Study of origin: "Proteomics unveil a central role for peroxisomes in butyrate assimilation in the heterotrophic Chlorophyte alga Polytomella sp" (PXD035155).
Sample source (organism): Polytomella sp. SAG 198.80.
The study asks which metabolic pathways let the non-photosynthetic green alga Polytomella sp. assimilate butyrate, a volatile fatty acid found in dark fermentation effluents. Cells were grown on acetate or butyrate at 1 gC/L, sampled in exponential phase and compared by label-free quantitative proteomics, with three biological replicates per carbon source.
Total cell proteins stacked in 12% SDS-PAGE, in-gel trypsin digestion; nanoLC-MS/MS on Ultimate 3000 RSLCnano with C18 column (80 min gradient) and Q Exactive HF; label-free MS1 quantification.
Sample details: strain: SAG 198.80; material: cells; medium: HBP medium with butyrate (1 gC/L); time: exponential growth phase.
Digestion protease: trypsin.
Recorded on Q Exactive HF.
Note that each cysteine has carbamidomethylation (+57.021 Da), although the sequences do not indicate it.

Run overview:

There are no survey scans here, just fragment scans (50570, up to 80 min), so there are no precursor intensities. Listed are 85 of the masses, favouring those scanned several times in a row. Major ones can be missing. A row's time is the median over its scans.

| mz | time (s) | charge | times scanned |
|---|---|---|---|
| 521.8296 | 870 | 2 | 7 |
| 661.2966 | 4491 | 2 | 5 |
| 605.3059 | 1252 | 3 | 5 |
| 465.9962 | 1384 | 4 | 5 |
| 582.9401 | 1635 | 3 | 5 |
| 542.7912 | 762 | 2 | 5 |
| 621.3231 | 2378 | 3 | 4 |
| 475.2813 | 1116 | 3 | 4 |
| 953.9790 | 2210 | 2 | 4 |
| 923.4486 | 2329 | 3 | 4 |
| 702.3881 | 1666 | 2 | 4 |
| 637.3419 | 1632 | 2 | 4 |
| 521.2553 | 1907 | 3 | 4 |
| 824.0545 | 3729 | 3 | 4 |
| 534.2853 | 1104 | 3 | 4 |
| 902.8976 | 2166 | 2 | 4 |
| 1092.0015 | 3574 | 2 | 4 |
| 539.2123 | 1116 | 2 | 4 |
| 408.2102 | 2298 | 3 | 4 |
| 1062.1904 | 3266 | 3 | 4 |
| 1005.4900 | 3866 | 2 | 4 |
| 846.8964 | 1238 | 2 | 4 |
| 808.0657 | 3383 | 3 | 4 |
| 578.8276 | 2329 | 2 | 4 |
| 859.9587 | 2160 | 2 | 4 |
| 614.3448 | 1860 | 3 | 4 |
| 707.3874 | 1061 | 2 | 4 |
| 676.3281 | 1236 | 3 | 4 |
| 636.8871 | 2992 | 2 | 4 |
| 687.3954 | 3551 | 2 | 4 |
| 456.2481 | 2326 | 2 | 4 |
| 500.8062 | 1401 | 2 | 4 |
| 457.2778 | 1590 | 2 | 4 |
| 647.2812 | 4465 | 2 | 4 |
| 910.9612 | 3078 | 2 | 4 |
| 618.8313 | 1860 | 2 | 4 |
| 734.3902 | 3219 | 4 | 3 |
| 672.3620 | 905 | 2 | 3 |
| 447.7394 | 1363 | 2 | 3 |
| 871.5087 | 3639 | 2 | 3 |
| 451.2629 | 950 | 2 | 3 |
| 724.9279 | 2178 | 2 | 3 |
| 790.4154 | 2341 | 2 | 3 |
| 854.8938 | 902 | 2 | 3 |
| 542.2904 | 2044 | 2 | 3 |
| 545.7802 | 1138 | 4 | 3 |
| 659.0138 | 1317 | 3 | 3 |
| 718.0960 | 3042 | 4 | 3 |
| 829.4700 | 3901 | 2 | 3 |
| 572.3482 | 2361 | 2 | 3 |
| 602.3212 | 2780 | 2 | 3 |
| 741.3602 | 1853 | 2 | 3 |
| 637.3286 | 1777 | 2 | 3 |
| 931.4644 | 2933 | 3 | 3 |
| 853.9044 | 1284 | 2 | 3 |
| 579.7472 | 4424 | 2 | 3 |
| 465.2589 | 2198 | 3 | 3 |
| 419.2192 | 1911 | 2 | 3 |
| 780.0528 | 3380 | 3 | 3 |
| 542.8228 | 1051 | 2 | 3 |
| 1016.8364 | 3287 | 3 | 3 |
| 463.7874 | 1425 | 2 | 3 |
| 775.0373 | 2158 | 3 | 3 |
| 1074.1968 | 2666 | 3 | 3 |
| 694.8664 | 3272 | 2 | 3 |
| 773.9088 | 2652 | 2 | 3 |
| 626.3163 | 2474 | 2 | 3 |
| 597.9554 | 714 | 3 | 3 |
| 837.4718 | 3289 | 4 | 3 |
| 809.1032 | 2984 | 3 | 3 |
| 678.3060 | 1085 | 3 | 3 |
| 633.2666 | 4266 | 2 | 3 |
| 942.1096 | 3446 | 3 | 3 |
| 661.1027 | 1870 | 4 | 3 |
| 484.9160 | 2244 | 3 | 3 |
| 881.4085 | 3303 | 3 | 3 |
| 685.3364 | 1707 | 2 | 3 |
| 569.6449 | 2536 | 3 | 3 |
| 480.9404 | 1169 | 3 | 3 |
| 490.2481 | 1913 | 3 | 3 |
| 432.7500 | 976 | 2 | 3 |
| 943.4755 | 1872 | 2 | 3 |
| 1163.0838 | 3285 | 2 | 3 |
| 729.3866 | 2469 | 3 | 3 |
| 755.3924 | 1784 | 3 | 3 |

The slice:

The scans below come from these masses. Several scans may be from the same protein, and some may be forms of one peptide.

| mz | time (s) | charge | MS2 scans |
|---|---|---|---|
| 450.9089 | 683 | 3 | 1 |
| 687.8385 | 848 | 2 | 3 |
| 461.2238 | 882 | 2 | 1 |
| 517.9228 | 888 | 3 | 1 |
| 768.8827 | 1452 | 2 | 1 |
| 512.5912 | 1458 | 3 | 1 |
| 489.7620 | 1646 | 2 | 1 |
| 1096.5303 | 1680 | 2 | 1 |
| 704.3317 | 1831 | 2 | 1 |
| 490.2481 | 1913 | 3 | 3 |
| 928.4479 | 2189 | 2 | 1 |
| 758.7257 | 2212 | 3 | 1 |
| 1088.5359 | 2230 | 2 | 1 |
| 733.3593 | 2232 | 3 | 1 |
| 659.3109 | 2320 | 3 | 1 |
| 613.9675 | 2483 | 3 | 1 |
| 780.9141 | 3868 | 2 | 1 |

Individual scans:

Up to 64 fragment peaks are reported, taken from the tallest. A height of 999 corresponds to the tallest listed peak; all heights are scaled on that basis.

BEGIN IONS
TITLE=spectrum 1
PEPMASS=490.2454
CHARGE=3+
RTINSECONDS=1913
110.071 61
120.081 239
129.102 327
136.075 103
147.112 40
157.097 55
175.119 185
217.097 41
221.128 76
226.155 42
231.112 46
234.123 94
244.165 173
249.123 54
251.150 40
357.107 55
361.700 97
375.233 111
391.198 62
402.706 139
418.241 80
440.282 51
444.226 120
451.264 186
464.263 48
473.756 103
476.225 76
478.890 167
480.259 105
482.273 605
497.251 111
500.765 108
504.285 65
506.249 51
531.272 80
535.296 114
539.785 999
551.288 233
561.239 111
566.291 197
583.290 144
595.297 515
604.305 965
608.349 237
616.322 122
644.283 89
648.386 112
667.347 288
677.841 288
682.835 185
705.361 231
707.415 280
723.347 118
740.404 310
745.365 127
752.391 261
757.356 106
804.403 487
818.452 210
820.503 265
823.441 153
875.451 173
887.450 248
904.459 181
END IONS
Fragment ions: [(120.081, "imm(F)"), (136.075, "imm(Y)"), (175.119, "y1"), (234.123, "a2"), (361.700, "y5²⁺"), (418.241, "y6²⁺"), (451.264, "y3"), (473.756, "y7-NH3²⁺"), (482.273, "y7²⁺"), (531.272, "y8-NH3²⁺"), (539.785, "y8²⁺"), (566.291, "y4"), (595.297, "y9-H2O²⁺"), (604.305, "y9²⁺"), (677.841, "y10²⁺"), (705.361, "y5-NH3"), (818.452, "y6-NH3")]
Putative IDs:
1. NFEDQIRDIYR 99%
Protein: RNA helicase (PPAR00522_LOCUS17444, A0A7S0VFM7, Polytomella parva)

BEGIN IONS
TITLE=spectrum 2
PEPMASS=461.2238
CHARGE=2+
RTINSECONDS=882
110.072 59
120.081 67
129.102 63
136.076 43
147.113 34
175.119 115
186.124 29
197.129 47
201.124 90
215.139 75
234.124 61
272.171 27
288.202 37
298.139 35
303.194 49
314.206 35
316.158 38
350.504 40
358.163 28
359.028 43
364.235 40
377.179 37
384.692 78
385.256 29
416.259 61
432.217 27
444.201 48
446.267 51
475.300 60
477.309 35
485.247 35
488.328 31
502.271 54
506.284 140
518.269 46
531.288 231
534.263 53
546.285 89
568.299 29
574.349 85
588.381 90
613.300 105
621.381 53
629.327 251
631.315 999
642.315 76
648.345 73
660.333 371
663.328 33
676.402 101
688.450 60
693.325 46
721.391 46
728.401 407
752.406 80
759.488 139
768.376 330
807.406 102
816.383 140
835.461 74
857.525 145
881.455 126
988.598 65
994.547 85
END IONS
Fragment ions: [(120.081, "imm(F)"), (175.119, "y1"), (234.124, "a2"), (288.202, "y2"), (416.259, "y3"), (531.288, "y4"), (642.315, "y5-H2O"), (660.333, "y5"), (807.406, "y6")]
Putative IDs:
1. NFEDQIR 99%
Protein: RNA helicase (PPAR00522_LOCUS17444, A0A7S0VFM7, Polytomella parva)
Likely co-fragmented peptide: ADSLLLHPSNASR, charge 3, m/z 460.91; its peaks: y5 534.263, y6 631.315, y7 768.376, y8 881.455, y9 994.547

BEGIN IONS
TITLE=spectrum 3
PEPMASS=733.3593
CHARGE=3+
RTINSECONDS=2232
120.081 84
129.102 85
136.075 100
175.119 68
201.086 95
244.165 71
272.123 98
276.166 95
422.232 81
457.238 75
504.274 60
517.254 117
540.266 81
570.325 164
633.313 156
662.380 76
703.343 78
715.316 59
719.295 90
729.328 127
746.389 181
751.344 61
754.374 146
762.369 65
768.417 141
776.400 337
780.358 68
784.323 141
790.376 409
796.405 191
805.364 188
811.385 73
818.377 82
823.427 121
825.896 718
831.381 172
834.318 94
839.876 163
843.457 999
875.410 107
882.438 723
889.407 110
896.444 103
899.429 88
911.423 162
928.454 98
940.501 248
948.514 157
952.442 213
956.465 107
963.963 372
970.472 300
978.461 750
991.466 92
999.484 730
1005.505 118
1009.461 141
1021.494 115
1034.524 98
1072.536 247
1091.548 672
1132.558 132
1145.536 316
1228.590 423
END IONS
Fragment ions: none
Putative IDs: unidentified

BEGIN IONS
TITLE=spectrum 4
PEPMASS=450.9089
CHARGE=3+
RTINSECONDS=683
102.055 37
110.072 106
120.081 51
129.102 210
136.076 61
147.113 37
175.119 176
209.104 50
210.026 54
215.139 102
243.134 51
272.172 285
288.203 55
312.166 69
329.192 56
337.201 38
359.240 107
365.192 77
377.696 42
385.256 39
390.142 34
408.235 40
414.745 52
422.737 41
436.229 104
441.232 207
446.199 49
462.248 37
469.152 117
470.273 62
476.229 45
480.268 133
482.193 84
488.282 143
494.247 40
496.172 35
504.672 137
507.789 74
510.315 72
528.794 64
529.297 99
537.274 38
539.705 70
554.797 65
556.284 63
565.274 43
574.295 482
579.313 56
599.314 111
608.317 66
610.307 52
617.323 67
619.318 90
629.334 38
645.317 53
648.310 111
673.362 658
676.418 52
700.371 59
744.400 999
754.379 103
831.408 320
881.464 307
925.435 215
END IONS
Fragment ions: [(102.055, "imm(E)"), (110.072, "imm(H)"), (175.119, "y1"), (209.104, "internal HA"), (215.139, "a2"), (243.134, "b2"), (312.166, "y3-NH3"), (329.192, "y3"), (365.192, "internal AGVH"), (441.232, "y9²⁺"), (554.797, "y12²⁺"), (556.284, "y6-H2O"), (574.295, "y6"), (610.307, "y13-H2O²⁺"), (619.318, "y13²⁺"), (673.362, "y7"), (744.400, "y8"), (881.464, "y9")]
Putative IDs:
1. LEAGVHAVSGTPGR 99%
Protein: RNA helicase (PPAR00522_LOCUS17444, A0A7S0VFM7, Polytomella parva)

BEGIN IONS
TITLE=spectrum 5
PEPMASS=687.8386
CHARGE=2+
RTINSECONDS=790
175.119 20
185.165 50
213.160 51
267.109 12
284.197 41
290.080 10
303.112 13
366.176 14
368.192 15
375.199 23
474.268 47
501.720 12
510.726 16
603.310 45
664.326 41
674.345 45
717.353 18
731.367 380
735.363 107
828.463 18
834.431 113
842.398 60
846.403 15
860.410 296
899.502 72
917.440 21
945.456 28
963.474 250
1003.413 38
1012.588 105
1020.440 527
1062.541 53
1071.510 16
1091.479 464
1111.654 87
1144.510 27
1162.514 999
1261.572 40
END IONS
Fragment ions: [(175.119, "y1"), (185.165, "a2"), (213.160, "b2"), (284.197, "b3"), (290.080, "internal CE"), (303.112, "internal AAC"), (375.199, "y3"), (474.268, "y4"), (501.720, "y9-H2O²⁺"), (510.726, "y9²⁺"), (603.310, "y5"), (674.345, "y6"), (731.367, "y7"), (842.398, "y8-H2O"), (860.410, "y8"), (1003.413, "y9-NH3"), (1020.440, "y9"), (1071.510, "b11"), (1091.479, "y10"), (1144.510, "y11-H2O"), (1162.514, "y11")]
Putative IDs:
1. LVAACEGAEVAER 99%
Protein: Uncharacterized protein (PPAR00522_LOCUS3456, A0A7S0UNC4, Polytomella parva)

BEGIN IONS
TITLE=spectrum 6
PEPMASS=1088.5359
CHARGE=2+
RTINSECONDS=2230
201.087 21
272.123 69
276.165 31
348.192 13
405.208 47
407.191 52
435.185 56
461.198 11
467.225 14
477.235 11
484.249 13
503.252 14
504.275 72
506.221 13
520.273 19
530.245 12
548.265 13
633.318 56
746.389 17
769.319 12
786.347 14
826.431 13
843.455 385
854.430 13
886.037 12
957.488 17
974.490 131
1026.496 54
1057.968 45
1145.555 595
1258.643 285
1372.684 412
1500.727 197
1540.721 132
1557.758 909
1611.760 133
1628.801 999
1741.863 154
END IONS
Fragment ions: [(201.087, "b2"), (272.123, "b3"), (276.165, "y2"), (348.192, "internal AYI"), (405.208, "y3"), (407.191, "a4"), (435.185, "b4"), (477.235, "internal EAYI"), (504.275, "y4"), (520.273, "a5"), (548.265, "b5"), (633.318, "y5"), (826.431, "y7-NH3"), (843.455, "y7"), (974.490, "y8"), (1145.555, "y10"), (1258.643, "y11"), (1372.684, "y12"), (1500.727, "y13"), (1540.721, "y14-NH3"), (1557.758, "y14"), (1611.760, "y15-NH3"), (1628.801, "y15"), (1741.863, "y16")]
Putative IDs:
1. AEAYIAGQNLGNMPIEVETR 99%
Protein: Nicotinate-nucleotide pyrophosphorylase [carboxylating] (PPAR00522_LOCUS2048, A0A7S0USH4, Polytomella parva)

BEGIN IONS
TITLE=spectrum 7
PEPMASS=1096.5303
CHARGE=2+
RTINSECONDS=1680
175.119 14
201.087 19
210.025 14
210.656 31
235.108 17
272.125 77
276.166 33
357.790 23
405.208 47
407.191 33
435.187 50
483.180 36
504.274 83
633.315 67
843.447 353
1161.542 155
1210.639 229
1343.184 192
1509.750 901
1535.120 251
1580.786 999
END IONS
Relative to scan 6, the neutral mass is about 15.99 Da heavier. The peaks in common include scan 6's b2, b3, b4, y2, y3, y4, y5 and y7. Shifted by that mass: that scan's y10 to 1161.542.
Fragment ions: [(175.119, "y1"), (201.087, "b2"), (272.125, "b3"), (276.166, "y2"), (405.208, "y3"), (407.191, "a4"), (435.187, "b4"), (504.274, "y4"), (633.315, "y5"), (843.447, "y7"), (1161.542, "y10"), (1210.639, "y11-CH4SO")]
Putative IDs:
1. AEAYIAGQNLGNM[+15.9949]PIEVETR 99%
Protein: Nicotinate-nucleotide pyrophosphorylase [carboxylating] (PPAR00522_LOCUS2048, A0A7S0USH4, Polytomella parva)

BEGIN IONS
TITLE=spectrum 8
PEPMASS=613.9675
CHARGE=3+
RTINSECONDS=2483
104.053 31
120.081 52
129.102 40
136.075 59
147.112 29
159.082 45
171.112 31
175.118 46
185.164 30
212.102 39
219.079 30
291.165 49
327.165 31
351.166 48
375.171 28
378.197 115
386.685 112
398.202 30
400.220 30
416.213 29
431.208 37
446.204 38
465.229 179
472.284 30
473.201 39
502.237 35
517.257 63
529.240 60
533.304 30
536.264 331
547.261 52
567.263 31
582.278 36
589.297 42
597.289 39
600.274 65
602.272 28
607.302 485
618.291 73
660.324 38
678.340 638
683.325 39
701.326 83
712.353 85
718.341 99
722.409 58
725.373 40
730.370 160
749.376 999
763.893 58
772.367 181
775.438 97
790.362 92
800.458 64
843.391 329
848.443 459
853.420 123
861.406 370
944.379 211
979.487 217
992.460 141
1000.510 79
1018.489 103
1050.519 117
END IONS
Fragment ions: [(104.053, "imm(M)"), (129.102, "y1-H2O"), (147.112, "y1"), (171.112, "internal VA"), (219.079, "b2"), (291.165, "y3"), (375.171, "b4"), (378.197, "y4"), (416.213, "y10-NH3²⁺"), (446.204, "b5"), (465.229, "y5"), (517.257, "y12-NH3²⁺"), (529.240, "b6-H2O"), (536.264, "y6"), (589.297, "y7-H2O"), (600.274, "b7-H2O"), (607.302, "y7"), (618.291, "b7"), (660.324, "y8-H2O"), (678.340, "y8"), (701.326, "b8-H2O"), (749.376, "y9"), (772.367, "b9-H2O"), (843.391, "b10-H2O"), (848.443, "y10"), (861.406, "b10"), (979.487, "y11"), (992.460, "b11"), (1050.519, "y12")]
Putative IDs:
1. MSGVATATAAMVAAAASSGSK 99%
Protein: Nicotinate-nucleotide pyrophosphorylase [carboxylating] (PPAR00522_LOCUS2048, A0A7S0USH4, Polytomella parva)

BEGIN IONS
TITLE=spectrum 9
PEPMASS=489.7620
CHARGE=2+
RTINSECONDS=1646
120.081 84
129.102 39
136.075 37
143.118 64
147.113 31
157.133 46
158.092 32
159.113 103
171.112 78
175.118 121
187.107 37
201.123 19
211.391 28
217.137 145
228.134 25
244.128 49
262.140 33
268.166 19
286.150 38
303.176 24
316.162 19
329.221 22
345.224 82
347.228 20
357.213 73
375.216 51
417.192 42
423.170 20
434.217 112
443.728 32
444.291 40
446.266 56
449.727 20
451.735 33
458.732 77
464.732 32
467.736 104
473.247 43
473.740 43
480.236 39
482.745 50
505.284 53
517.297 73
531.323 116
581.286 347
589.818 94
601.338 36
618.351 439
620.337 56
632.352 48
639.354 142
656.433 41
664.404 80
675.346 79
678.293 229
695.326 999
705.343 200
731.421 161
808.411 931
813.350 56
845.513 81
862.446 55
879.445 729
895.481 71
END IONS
Fragment ions: [(120.081, "imm(F)"), (143.118, "a2"), (158.092, "y1-NH3"), (171.112, "b2"), (175.118, "y1"), (228.134, "internal LN"), (286.150, "y2-NH3"), (303.176, "y2"), (417.192, "y3-NH3"), (434.217, "y3"), (581.286, "y4"), (695.326, "y5"), (808.411, "y6"), (879.445, "y7")]
Putative IDs:
1. VALNFMQR 99%
Protein: Nicotinate-nucleotide pyrophosphorylase [carboxylating] (PPAR00522_LOCUS2048, A0A7S0USH4, Polytomella parva)

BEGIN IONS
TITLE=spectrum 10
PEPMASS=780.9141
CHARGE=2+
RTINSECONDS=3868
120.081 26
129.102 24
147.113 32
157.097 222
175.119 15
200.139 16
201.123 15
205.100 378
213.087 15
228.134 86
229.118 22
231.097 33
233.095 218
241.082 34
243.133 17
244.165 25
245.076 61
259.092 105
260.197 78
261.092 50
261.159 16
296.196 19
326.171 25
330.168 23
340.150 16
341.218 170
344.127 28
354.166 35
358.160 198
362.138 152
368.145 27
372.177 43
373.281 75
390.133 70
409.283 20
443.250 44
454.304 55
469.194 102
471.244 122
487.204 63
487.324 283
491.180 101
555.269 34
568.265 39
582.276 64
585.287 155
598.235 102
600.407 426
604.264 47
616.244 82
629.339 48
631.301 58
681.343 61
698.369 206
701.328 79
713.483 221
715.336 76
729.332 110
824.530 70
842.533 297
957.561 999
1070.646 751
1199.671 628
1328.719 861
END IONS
Fragment ions: [(129.102, "y1-H2O"), (147.113, "y1"), (200.139, "internal LN-CO"), (201.123, "internal LD-CO"), (205.100, "a2"), (228.134, "internal LN"), (229.118, "internal LD"), (231.097, "internal EE-CO"), (233.095, "b2"), (241.082, "internal EE-H2O"), (243.133, "internal EL"), (245.076, "internal DE"), (259.092, "internal EE"), (260.197, "y2"), (261.092, "internal ME"), (340.150, "internal ELD-H2O"), (341.218, "internal ILN"), (344.127, "b3-H2O"), (354.166, "internal EEL-H2O"), (358.160, "internal ELD"), (362.138, "b3"), (372.177, "internal EEL"), (373.281, "y3"), (390.133, "internal MEE"), (454.304, "internal ILNI"), (471.244, "internal LDEI"), (487.204, "internal EELD"), (487.324, "y4"), (491.180, "b4"), (600.407, "y5"), (604.264, "b5"), (824.530, "y7-H2O"), (842.533, "y7"), (957.561, "y8"), (1070.646, "y9"), (1328.719, "y11")]
Putative IDs:
1. TMEELDEILNILK 99%
Protein: Nicotinate-nucleotide pyrophosphorylase [carboxylating] (PPAR00522_LOCUS2048, A0A7S0USH4, Polytomella parva)

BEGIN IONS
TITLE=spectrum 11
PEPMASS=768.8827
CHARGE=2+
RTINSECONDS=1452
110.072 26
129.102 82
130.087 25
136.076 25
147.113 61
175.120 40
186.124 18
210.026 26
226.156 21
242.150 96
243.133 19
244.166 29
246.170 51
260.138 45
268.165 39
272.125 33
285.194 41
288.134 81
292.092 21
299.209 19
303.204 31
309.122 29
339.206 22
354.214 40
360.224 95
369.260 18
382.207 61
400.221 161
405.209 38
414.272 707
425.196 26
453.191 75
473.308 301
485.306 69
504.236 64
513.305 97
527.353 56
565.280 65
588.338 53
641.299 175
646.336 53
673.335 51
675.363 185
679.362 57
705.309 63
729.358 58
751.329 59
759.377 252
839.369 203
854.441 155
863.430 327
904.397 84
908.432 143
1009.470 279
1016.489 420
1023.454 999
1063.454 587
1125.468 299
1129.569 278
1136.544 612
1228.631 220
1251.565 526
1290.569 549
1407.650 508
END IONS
Fragment ions: [(129.102, "y1-H2O"), (130.087, "y1-NH3"), (147.113, "y1"), (186.124, "b2"), (268.165, "b3-NH3"), (272.125, "internal GVD"), (285.194, "b3"), (303.204, "y3"), (360.224, "y4"), (382.207, "b4-H2O"), (400.221, "b4"), (473.308, "y5"), (485.306, "a5"), (513.305, "b5"), (588.338, "y6"), (673.335, "b6"), (675.363, "y7"), (759.377, "precursor-H2O²⁺"), (863.430, "y9"), (1023.454, "y10"), (1063.454, "b10"), (1136.544, "y11"), (1251.565, "y12"), (1290.569, "b13"), (1407.650, "y14")]
Putative IDs:
1. KGVDICGMSDLGGVK with an M+1 precursor 99%
Protein: Uncharacterized protein (PPAR00522_LOCUS3456, A0A7S0UNC4, Polytomella parva)

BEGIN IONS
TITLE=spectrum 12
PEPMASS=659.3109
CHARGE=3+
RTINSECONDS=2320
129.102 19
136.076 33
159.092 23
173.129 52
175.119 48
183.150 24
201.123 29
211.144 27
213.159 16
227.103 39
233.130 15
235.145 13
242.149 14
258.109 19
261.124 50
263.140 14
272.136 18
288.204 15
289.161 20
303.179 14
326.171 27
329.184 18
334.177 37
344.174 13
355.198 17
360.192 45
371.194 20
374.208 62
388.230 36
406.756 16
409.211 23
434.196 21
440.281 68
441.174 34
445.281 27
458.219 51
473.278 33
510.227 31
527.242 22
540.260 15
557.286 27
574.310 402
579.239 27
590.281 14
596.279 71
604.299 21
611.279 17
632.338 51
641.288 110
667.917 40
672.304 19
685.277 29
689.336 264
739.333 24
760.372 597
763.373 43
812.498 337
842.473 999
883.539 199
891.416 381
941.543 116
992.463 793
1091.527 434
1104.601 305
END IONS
Fragment ions: [(159.092, "imm(W)"), (173.129, "a2"), (175.119, "y1"), (201.123, "b2"), (227.103, "internal PE"), (242.149, "internal LQ"), (258.109, "internal QE"), (272.136, "y2-NH3"), (289.161, "y2"), (326.171, "internal PEV"), (329.184, "b3"), (371.194, "internal LQE"), (388.230, "y3"), (458.219, "b4"), (527.242, "b5-H2O"), (557.286, "y4-NH3"), (574.310, "y4"), (641.288, "b6-H2O"), (672.304, "y5-NH3"), (689.336, "y5"), (739.333, "b7-NH3"), (760.372, "y6"), (891.416, "y7"), (992.463, "y8"), (1091.527, "y9")]
Putative IDs:
1. SLQESNPEVTMADWVNR 99%
Protein: Uncharacterized protein (PPAR00522_LOCUS3456, A0A7S0UNC4, Polytomella parva)

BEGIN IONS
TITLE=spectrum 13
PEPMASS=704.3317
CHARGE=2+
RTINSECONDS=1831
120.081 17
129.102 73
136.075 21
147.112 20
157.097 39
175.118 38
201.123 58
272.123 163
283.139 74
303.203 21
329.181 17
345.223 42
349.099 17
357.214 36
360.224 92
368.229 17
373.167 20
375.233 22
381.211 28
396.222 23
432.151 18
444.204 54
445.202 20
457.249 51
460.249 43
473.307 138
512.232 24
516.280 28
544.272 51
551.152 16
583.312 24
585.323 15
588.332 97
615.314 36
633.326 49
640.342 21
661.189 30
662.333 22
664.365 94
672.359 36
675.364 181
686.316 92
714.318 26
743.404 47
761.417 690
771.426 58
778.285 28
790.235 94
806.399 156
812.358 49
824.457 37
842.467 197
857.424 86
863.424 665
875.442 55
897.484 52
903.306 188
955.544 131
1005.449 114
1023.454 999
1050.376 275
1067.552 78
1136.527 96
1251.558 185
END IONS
Fragment ions: [(129.102, "a2"), (147.112, "y1"), (157.097, "b2"), (272.123, "b3"), (303.203, "y3"), (329.181, "y7-H2O²⁺"), (349.099, "internal CGM"), (360.224, "y4"), (473.307, "y5"), (512.232, "y10²⁺"), (588.332, "y6"), (675.364, "y7"), (806.399, "y8"), (863.424, "y9"), (1005.449, "y10-H2O"), (1023.454, "y10"), (1251.558, "y12")]
Putative IDs:
1. GVDICGMSDLGGVK 99%
Protein: Uncharacterized protein (PPAR00522_LOCUS3456, A0A7S0UNC4, Polytomella parva)

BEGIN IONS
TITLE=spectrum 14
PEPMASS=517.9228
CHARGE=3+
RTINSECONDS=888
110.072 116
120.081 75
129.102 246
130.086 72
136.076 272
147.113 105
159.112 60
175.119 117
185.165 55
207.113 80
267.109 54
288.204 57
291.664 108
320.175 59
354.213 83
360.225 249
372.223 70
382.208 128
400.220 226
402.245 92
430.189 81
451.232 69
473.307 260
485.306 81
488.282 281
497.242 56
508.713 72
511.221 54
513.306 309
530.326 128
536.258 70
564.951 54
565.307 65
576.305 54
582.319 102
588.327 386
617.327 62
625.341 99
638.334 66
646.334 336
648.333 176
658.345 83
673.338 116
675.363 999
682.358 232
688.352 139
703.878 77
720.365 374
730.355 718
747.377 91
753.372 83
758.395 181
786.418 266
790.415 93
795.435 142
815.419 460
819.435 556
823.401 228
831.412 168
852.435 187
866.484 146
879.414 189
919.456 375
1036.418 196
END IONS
Relative to scan 13, the neutral mass is about 144.10 Da heavier. The peaks in common include scan 13's y1, y4, y5, y6 and y7.
Fragment ions: [(129.102, "y1-H2O"), (130.086, "y1-NH3"), (147.113, "y1"), (360.225, "y4"), (372.223, "a4"), (382.208, "b4-H2O"), (400.220, "b4"), (430.189, "b8-H2O²⁺"), (473.307, "y5"), (485.306, "a5"), (511.221, "y10-H2O²⁺"), (513.306, "b5"), (588.327, "y6"), (658.345, "y7-NH3"), (673.338, "b6"), (675.363, "y7"), (730.355, "b7"), (879.414, "y9")]
Putative IDs:
1. KGVDICGM[+15.9949]SDLGGVK 99%
Protein: Uncharacterized protein (PPAR00522_LOCUS3456, A0A7S0UNC4, Polytomella parva)

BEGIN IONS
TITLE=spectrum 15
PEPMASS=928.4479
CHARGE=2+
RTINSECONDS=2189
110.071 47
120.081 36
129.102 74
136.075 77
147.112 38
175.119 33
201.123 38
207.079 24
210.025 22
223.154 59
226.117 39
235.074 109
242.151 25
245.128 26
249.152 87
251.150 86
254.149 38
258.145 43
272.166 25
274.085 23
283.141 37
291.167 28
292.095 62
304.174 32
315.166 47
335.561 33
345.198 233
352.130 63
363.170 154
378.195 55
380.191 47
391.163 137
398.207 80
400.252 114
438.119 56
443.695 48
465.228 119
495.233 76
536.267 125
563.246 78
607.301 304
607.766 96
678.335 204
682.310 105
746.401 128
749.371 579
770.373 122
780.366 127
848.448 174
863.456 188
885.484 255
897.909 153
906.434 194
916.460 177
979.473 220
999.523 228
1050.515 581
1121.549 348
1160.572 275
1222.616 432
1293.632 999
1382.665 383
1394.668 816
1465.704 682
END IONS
Relative to scan 8, the neutral mass is about 16.00 Da heavier. Recurring here: that scan's y5, y6, y7, y8, y9, y10, y11 and y12. Moved by the same mass: that scan's b2 to 235.074, b4 to 391.163.
Fragment ions: [(129.102, "y1-H2O"), (147.112, "y1"), (207.079, "a2"), (235.074, "b2"), (242.151, "internal VAA"), (274.085, "b3-H2O"), (291.167, "y3"), (292.095, "b3"), (315.166, "internal SGVA"), (363.170, "a4"), (378.195, "y4"), (391.163, "b4"), (465.228, "y5"), (536.267, "y6"), (563.246, "b6"), (607.301, "y7"), (678.335, "y8"), (749.371, "y9"), (848.448, "y10"), (979.473, "y11"), (1050.515, "y12"), (1121.549, "y13"), (1222.616, "y14"), (1293.632, "y15"), (1394.668, "y16"), (1465.704, "y17")]
Putative IDs:
1. M[+15.9949]SGVATATAAMVAAAASSGSK 99%
Protein: Nicotinate-nucleotide pyrophosphorylase [carboxylating] (PPAR00522_LOCUS2048, A0A7S0USH4, Polytomella parva)

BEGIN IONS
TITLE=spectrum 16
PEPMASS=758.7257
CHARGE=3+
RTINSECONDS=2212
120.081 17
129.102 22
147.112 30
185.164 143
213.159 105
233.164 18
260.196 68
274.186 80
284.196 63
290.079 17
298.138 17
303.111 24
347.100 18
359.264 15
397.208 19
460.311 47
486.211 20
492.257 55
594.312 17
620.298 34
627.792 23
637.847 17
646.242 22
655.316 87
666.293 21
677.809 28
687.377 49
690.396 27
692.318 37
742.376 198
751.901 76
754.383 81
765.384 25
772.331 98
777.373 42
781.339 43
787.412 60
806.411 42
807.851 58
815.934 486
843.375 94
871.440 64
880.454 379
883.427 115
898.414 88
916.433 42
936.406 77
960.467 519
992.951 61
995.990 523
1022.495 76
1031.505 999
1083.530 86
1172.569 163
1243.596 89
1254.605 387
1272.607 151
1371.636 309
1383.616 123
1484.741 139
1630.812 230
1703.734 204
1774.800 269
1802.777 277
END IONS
Compared with scan 5, this peptide measures about 899.49 Da heavier. The peaks in common include that scan's b2 and b3. Moved by the same mass, divided by the ion's charge: scan 5's y9²⁺ to 960.467 (y17²⁺ here).
Fragment ions: [(129.102, "y1-H2O"), (147.112, "y1"), (185.164, "a2"), (213.159, "b2"), (260.196, "y2"), (284.196, "b3"), (290.079, "internal CE"), (303.111, "internal AAC"), (347.100, "internal CEG"), (359.264, "y3"), (460.311, "y4"), (637.847, "y11²⁺"), (687.377, "y12²⁺"), (690.396, "y6"), (751.901, "y13²⁺"), (815.934, "y15²⁺"), (871.440, "y16-H2O²⁺"), (880.454, "y16²⁺"), (960.467, "y17²⁺"), (995.990, "y18²⁺"), (1022.495, "y19-H2O²⁺"), (1031.505, "y19²⁺")]
Putative IDs:
1. LVAACEGAEVAERVETETVIK 99%
Protein: Uncharacterized protein (PPAR00522_LOCUS3456, A0A7S0UNC4, Polytomella parva)

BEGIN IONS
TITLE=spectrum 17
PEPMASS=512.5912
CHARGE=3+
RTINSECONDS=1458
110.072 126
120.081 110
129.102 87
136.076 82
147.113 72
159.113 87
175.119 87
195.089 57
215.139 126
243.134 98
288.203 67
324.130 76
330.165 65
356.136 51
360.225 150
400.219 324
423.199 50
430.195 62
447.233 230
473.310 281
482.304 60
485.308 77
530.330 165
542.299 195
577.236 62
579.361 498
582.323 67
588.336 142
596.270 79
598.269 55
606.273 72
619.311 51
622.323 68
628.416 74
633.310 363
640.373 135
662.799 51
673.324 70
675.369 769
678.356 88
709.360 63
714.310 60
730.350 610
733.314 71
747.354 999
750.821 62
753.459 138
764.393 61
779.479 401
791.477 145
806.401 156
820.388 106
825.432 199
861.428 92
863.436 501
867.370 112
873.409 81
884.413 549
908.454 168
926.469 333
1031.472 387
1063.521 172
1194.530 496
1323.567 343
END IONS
Against scan 14, the neutral mass is about 15.99 Da lighter. Shared peaks include scan 14's b4, b7, y1, y4, y5, y6 and y7. Shifted by that mass: that scan's y9 to 863.436.
Fragment ions: [(129.102, "y1-H2O"), (147.113, "y1"), (360.225, "y4"), (400.219, "b4"), (473.310, "y5"), (588.336, "y6"), (675.369, "y7"), (730.350, "b7"), (806.401, "y8"), (863.436, "y9")]
Putative IDs:
1. KGVDICGMSDLGGVK 99%
Protein: Uncharacterized protein (PPAR00522_LOCUS3456, A0A7S0UNC4, Polytomella parva)

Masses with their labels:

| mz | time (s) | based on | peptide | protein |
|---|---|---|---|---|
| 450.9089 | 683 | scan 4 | LEAGVHAVSGTPGR | RNA helicase (A0A7S0VFM7) |
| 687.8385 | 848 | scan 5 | LVAACEGAEVAER | Uncharacterized protein (A0A7S0UNC4) |
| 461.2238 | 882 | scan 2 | NFEDQIR | RNA helicase (A0A7S0VFM7) |
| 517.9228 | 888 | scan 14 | KGVDICGM[+15.9949]SDLGGVK | Uncharacterized protein (A0A7S0UNC4) |
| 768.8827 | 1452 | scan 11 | KGVDICGMSDLGGVK with an M+1 precursor | Uncharacterized protein (A0A7S0UNC4) |
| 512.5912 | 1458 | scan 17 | KGVDICGMSDLGGVK | Uncharacterized protein (A0A7S0UNC4) |
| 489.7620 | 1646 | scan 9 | VALNFMQR | Nicotinate-nucleotide pyrophosphorylase [carboxylating] (A0A7S0USH4) |
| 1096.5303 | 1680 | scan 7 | AEAYIAGQNLGNM[+15.9949]PIEVETR | Nicotinate-nucleotide pyrophosphorylase [carboxylating] (A0A7S0USH4) |
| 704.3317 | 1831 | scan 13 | GVDICGMSDLGGVK | Uncharacterized protein (A0A7S0UNC4) |
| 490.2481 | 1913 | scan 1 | NFEDQIRDIYR | RNA helicase (A0A7S0VFM7) |
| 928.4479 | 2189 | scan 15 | M[+15.9949]SGVATATAAMVAAAASSGSK | Nicotinate-nucleotide pyrophosphorylase [carboxylating] (A0A7S0USH4) |
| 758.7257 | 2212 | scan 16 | LVAACEGAEVAERVETETVIK | Uncharacterized protein (A0A7S0UNC4) |
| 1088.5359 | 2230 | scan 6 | AEAYIAGQNLGNMPIEVETR | Nicotinate-nucleotide pyrophosphorylase [carboxylating] (A0A7S0USH4) |
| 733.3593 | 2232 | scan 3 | unlabelled | - |
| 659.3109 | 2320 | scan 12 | SLQESNPEVTMADWVNR | Uncharacterized protein (A0A7S0UNC4) |
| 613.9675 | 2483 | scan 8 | MSGVATATAAMVAAAASSGSK | Nicotinate-nucleotide pyrophosphorylase [carboxylating] (A0A7S0USH4) |
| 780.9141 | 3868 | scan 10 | TMEELDEILNILK | Nicotinate-nucleotide pyrophosphorylase [carboxylating] (A0A7S0USH4) |

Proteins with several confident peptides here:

- Scans 1, 2 and 4: 3 peptides of RNA helicase (PPAR00522_LOCUS17444, A0A7S0VFM7, Polytomella parva). These scans cover residues 139-152 and 182-192 of its 397 residues.
- Scans 5, 11, 12, 13, 14, 16 and 17: 5 peptides of Uncharacterized protein (PPAR00522_LOCUS3456, A0A7S0UNC4, Polytomella parva). These scans cover residues 17-31 and 93-130 of its 184 residues.
- Scans 6, 7, 8, 9, 10 and 15: 4 peptides of Nicotinate-nucleotide pyrophosphorylase [carboxylating] (PPAR00522_LOCUS2048, A0A7S0USH4, Polytomella parva). These scans cover residues 111-139 and 196-228 of its 322 residues.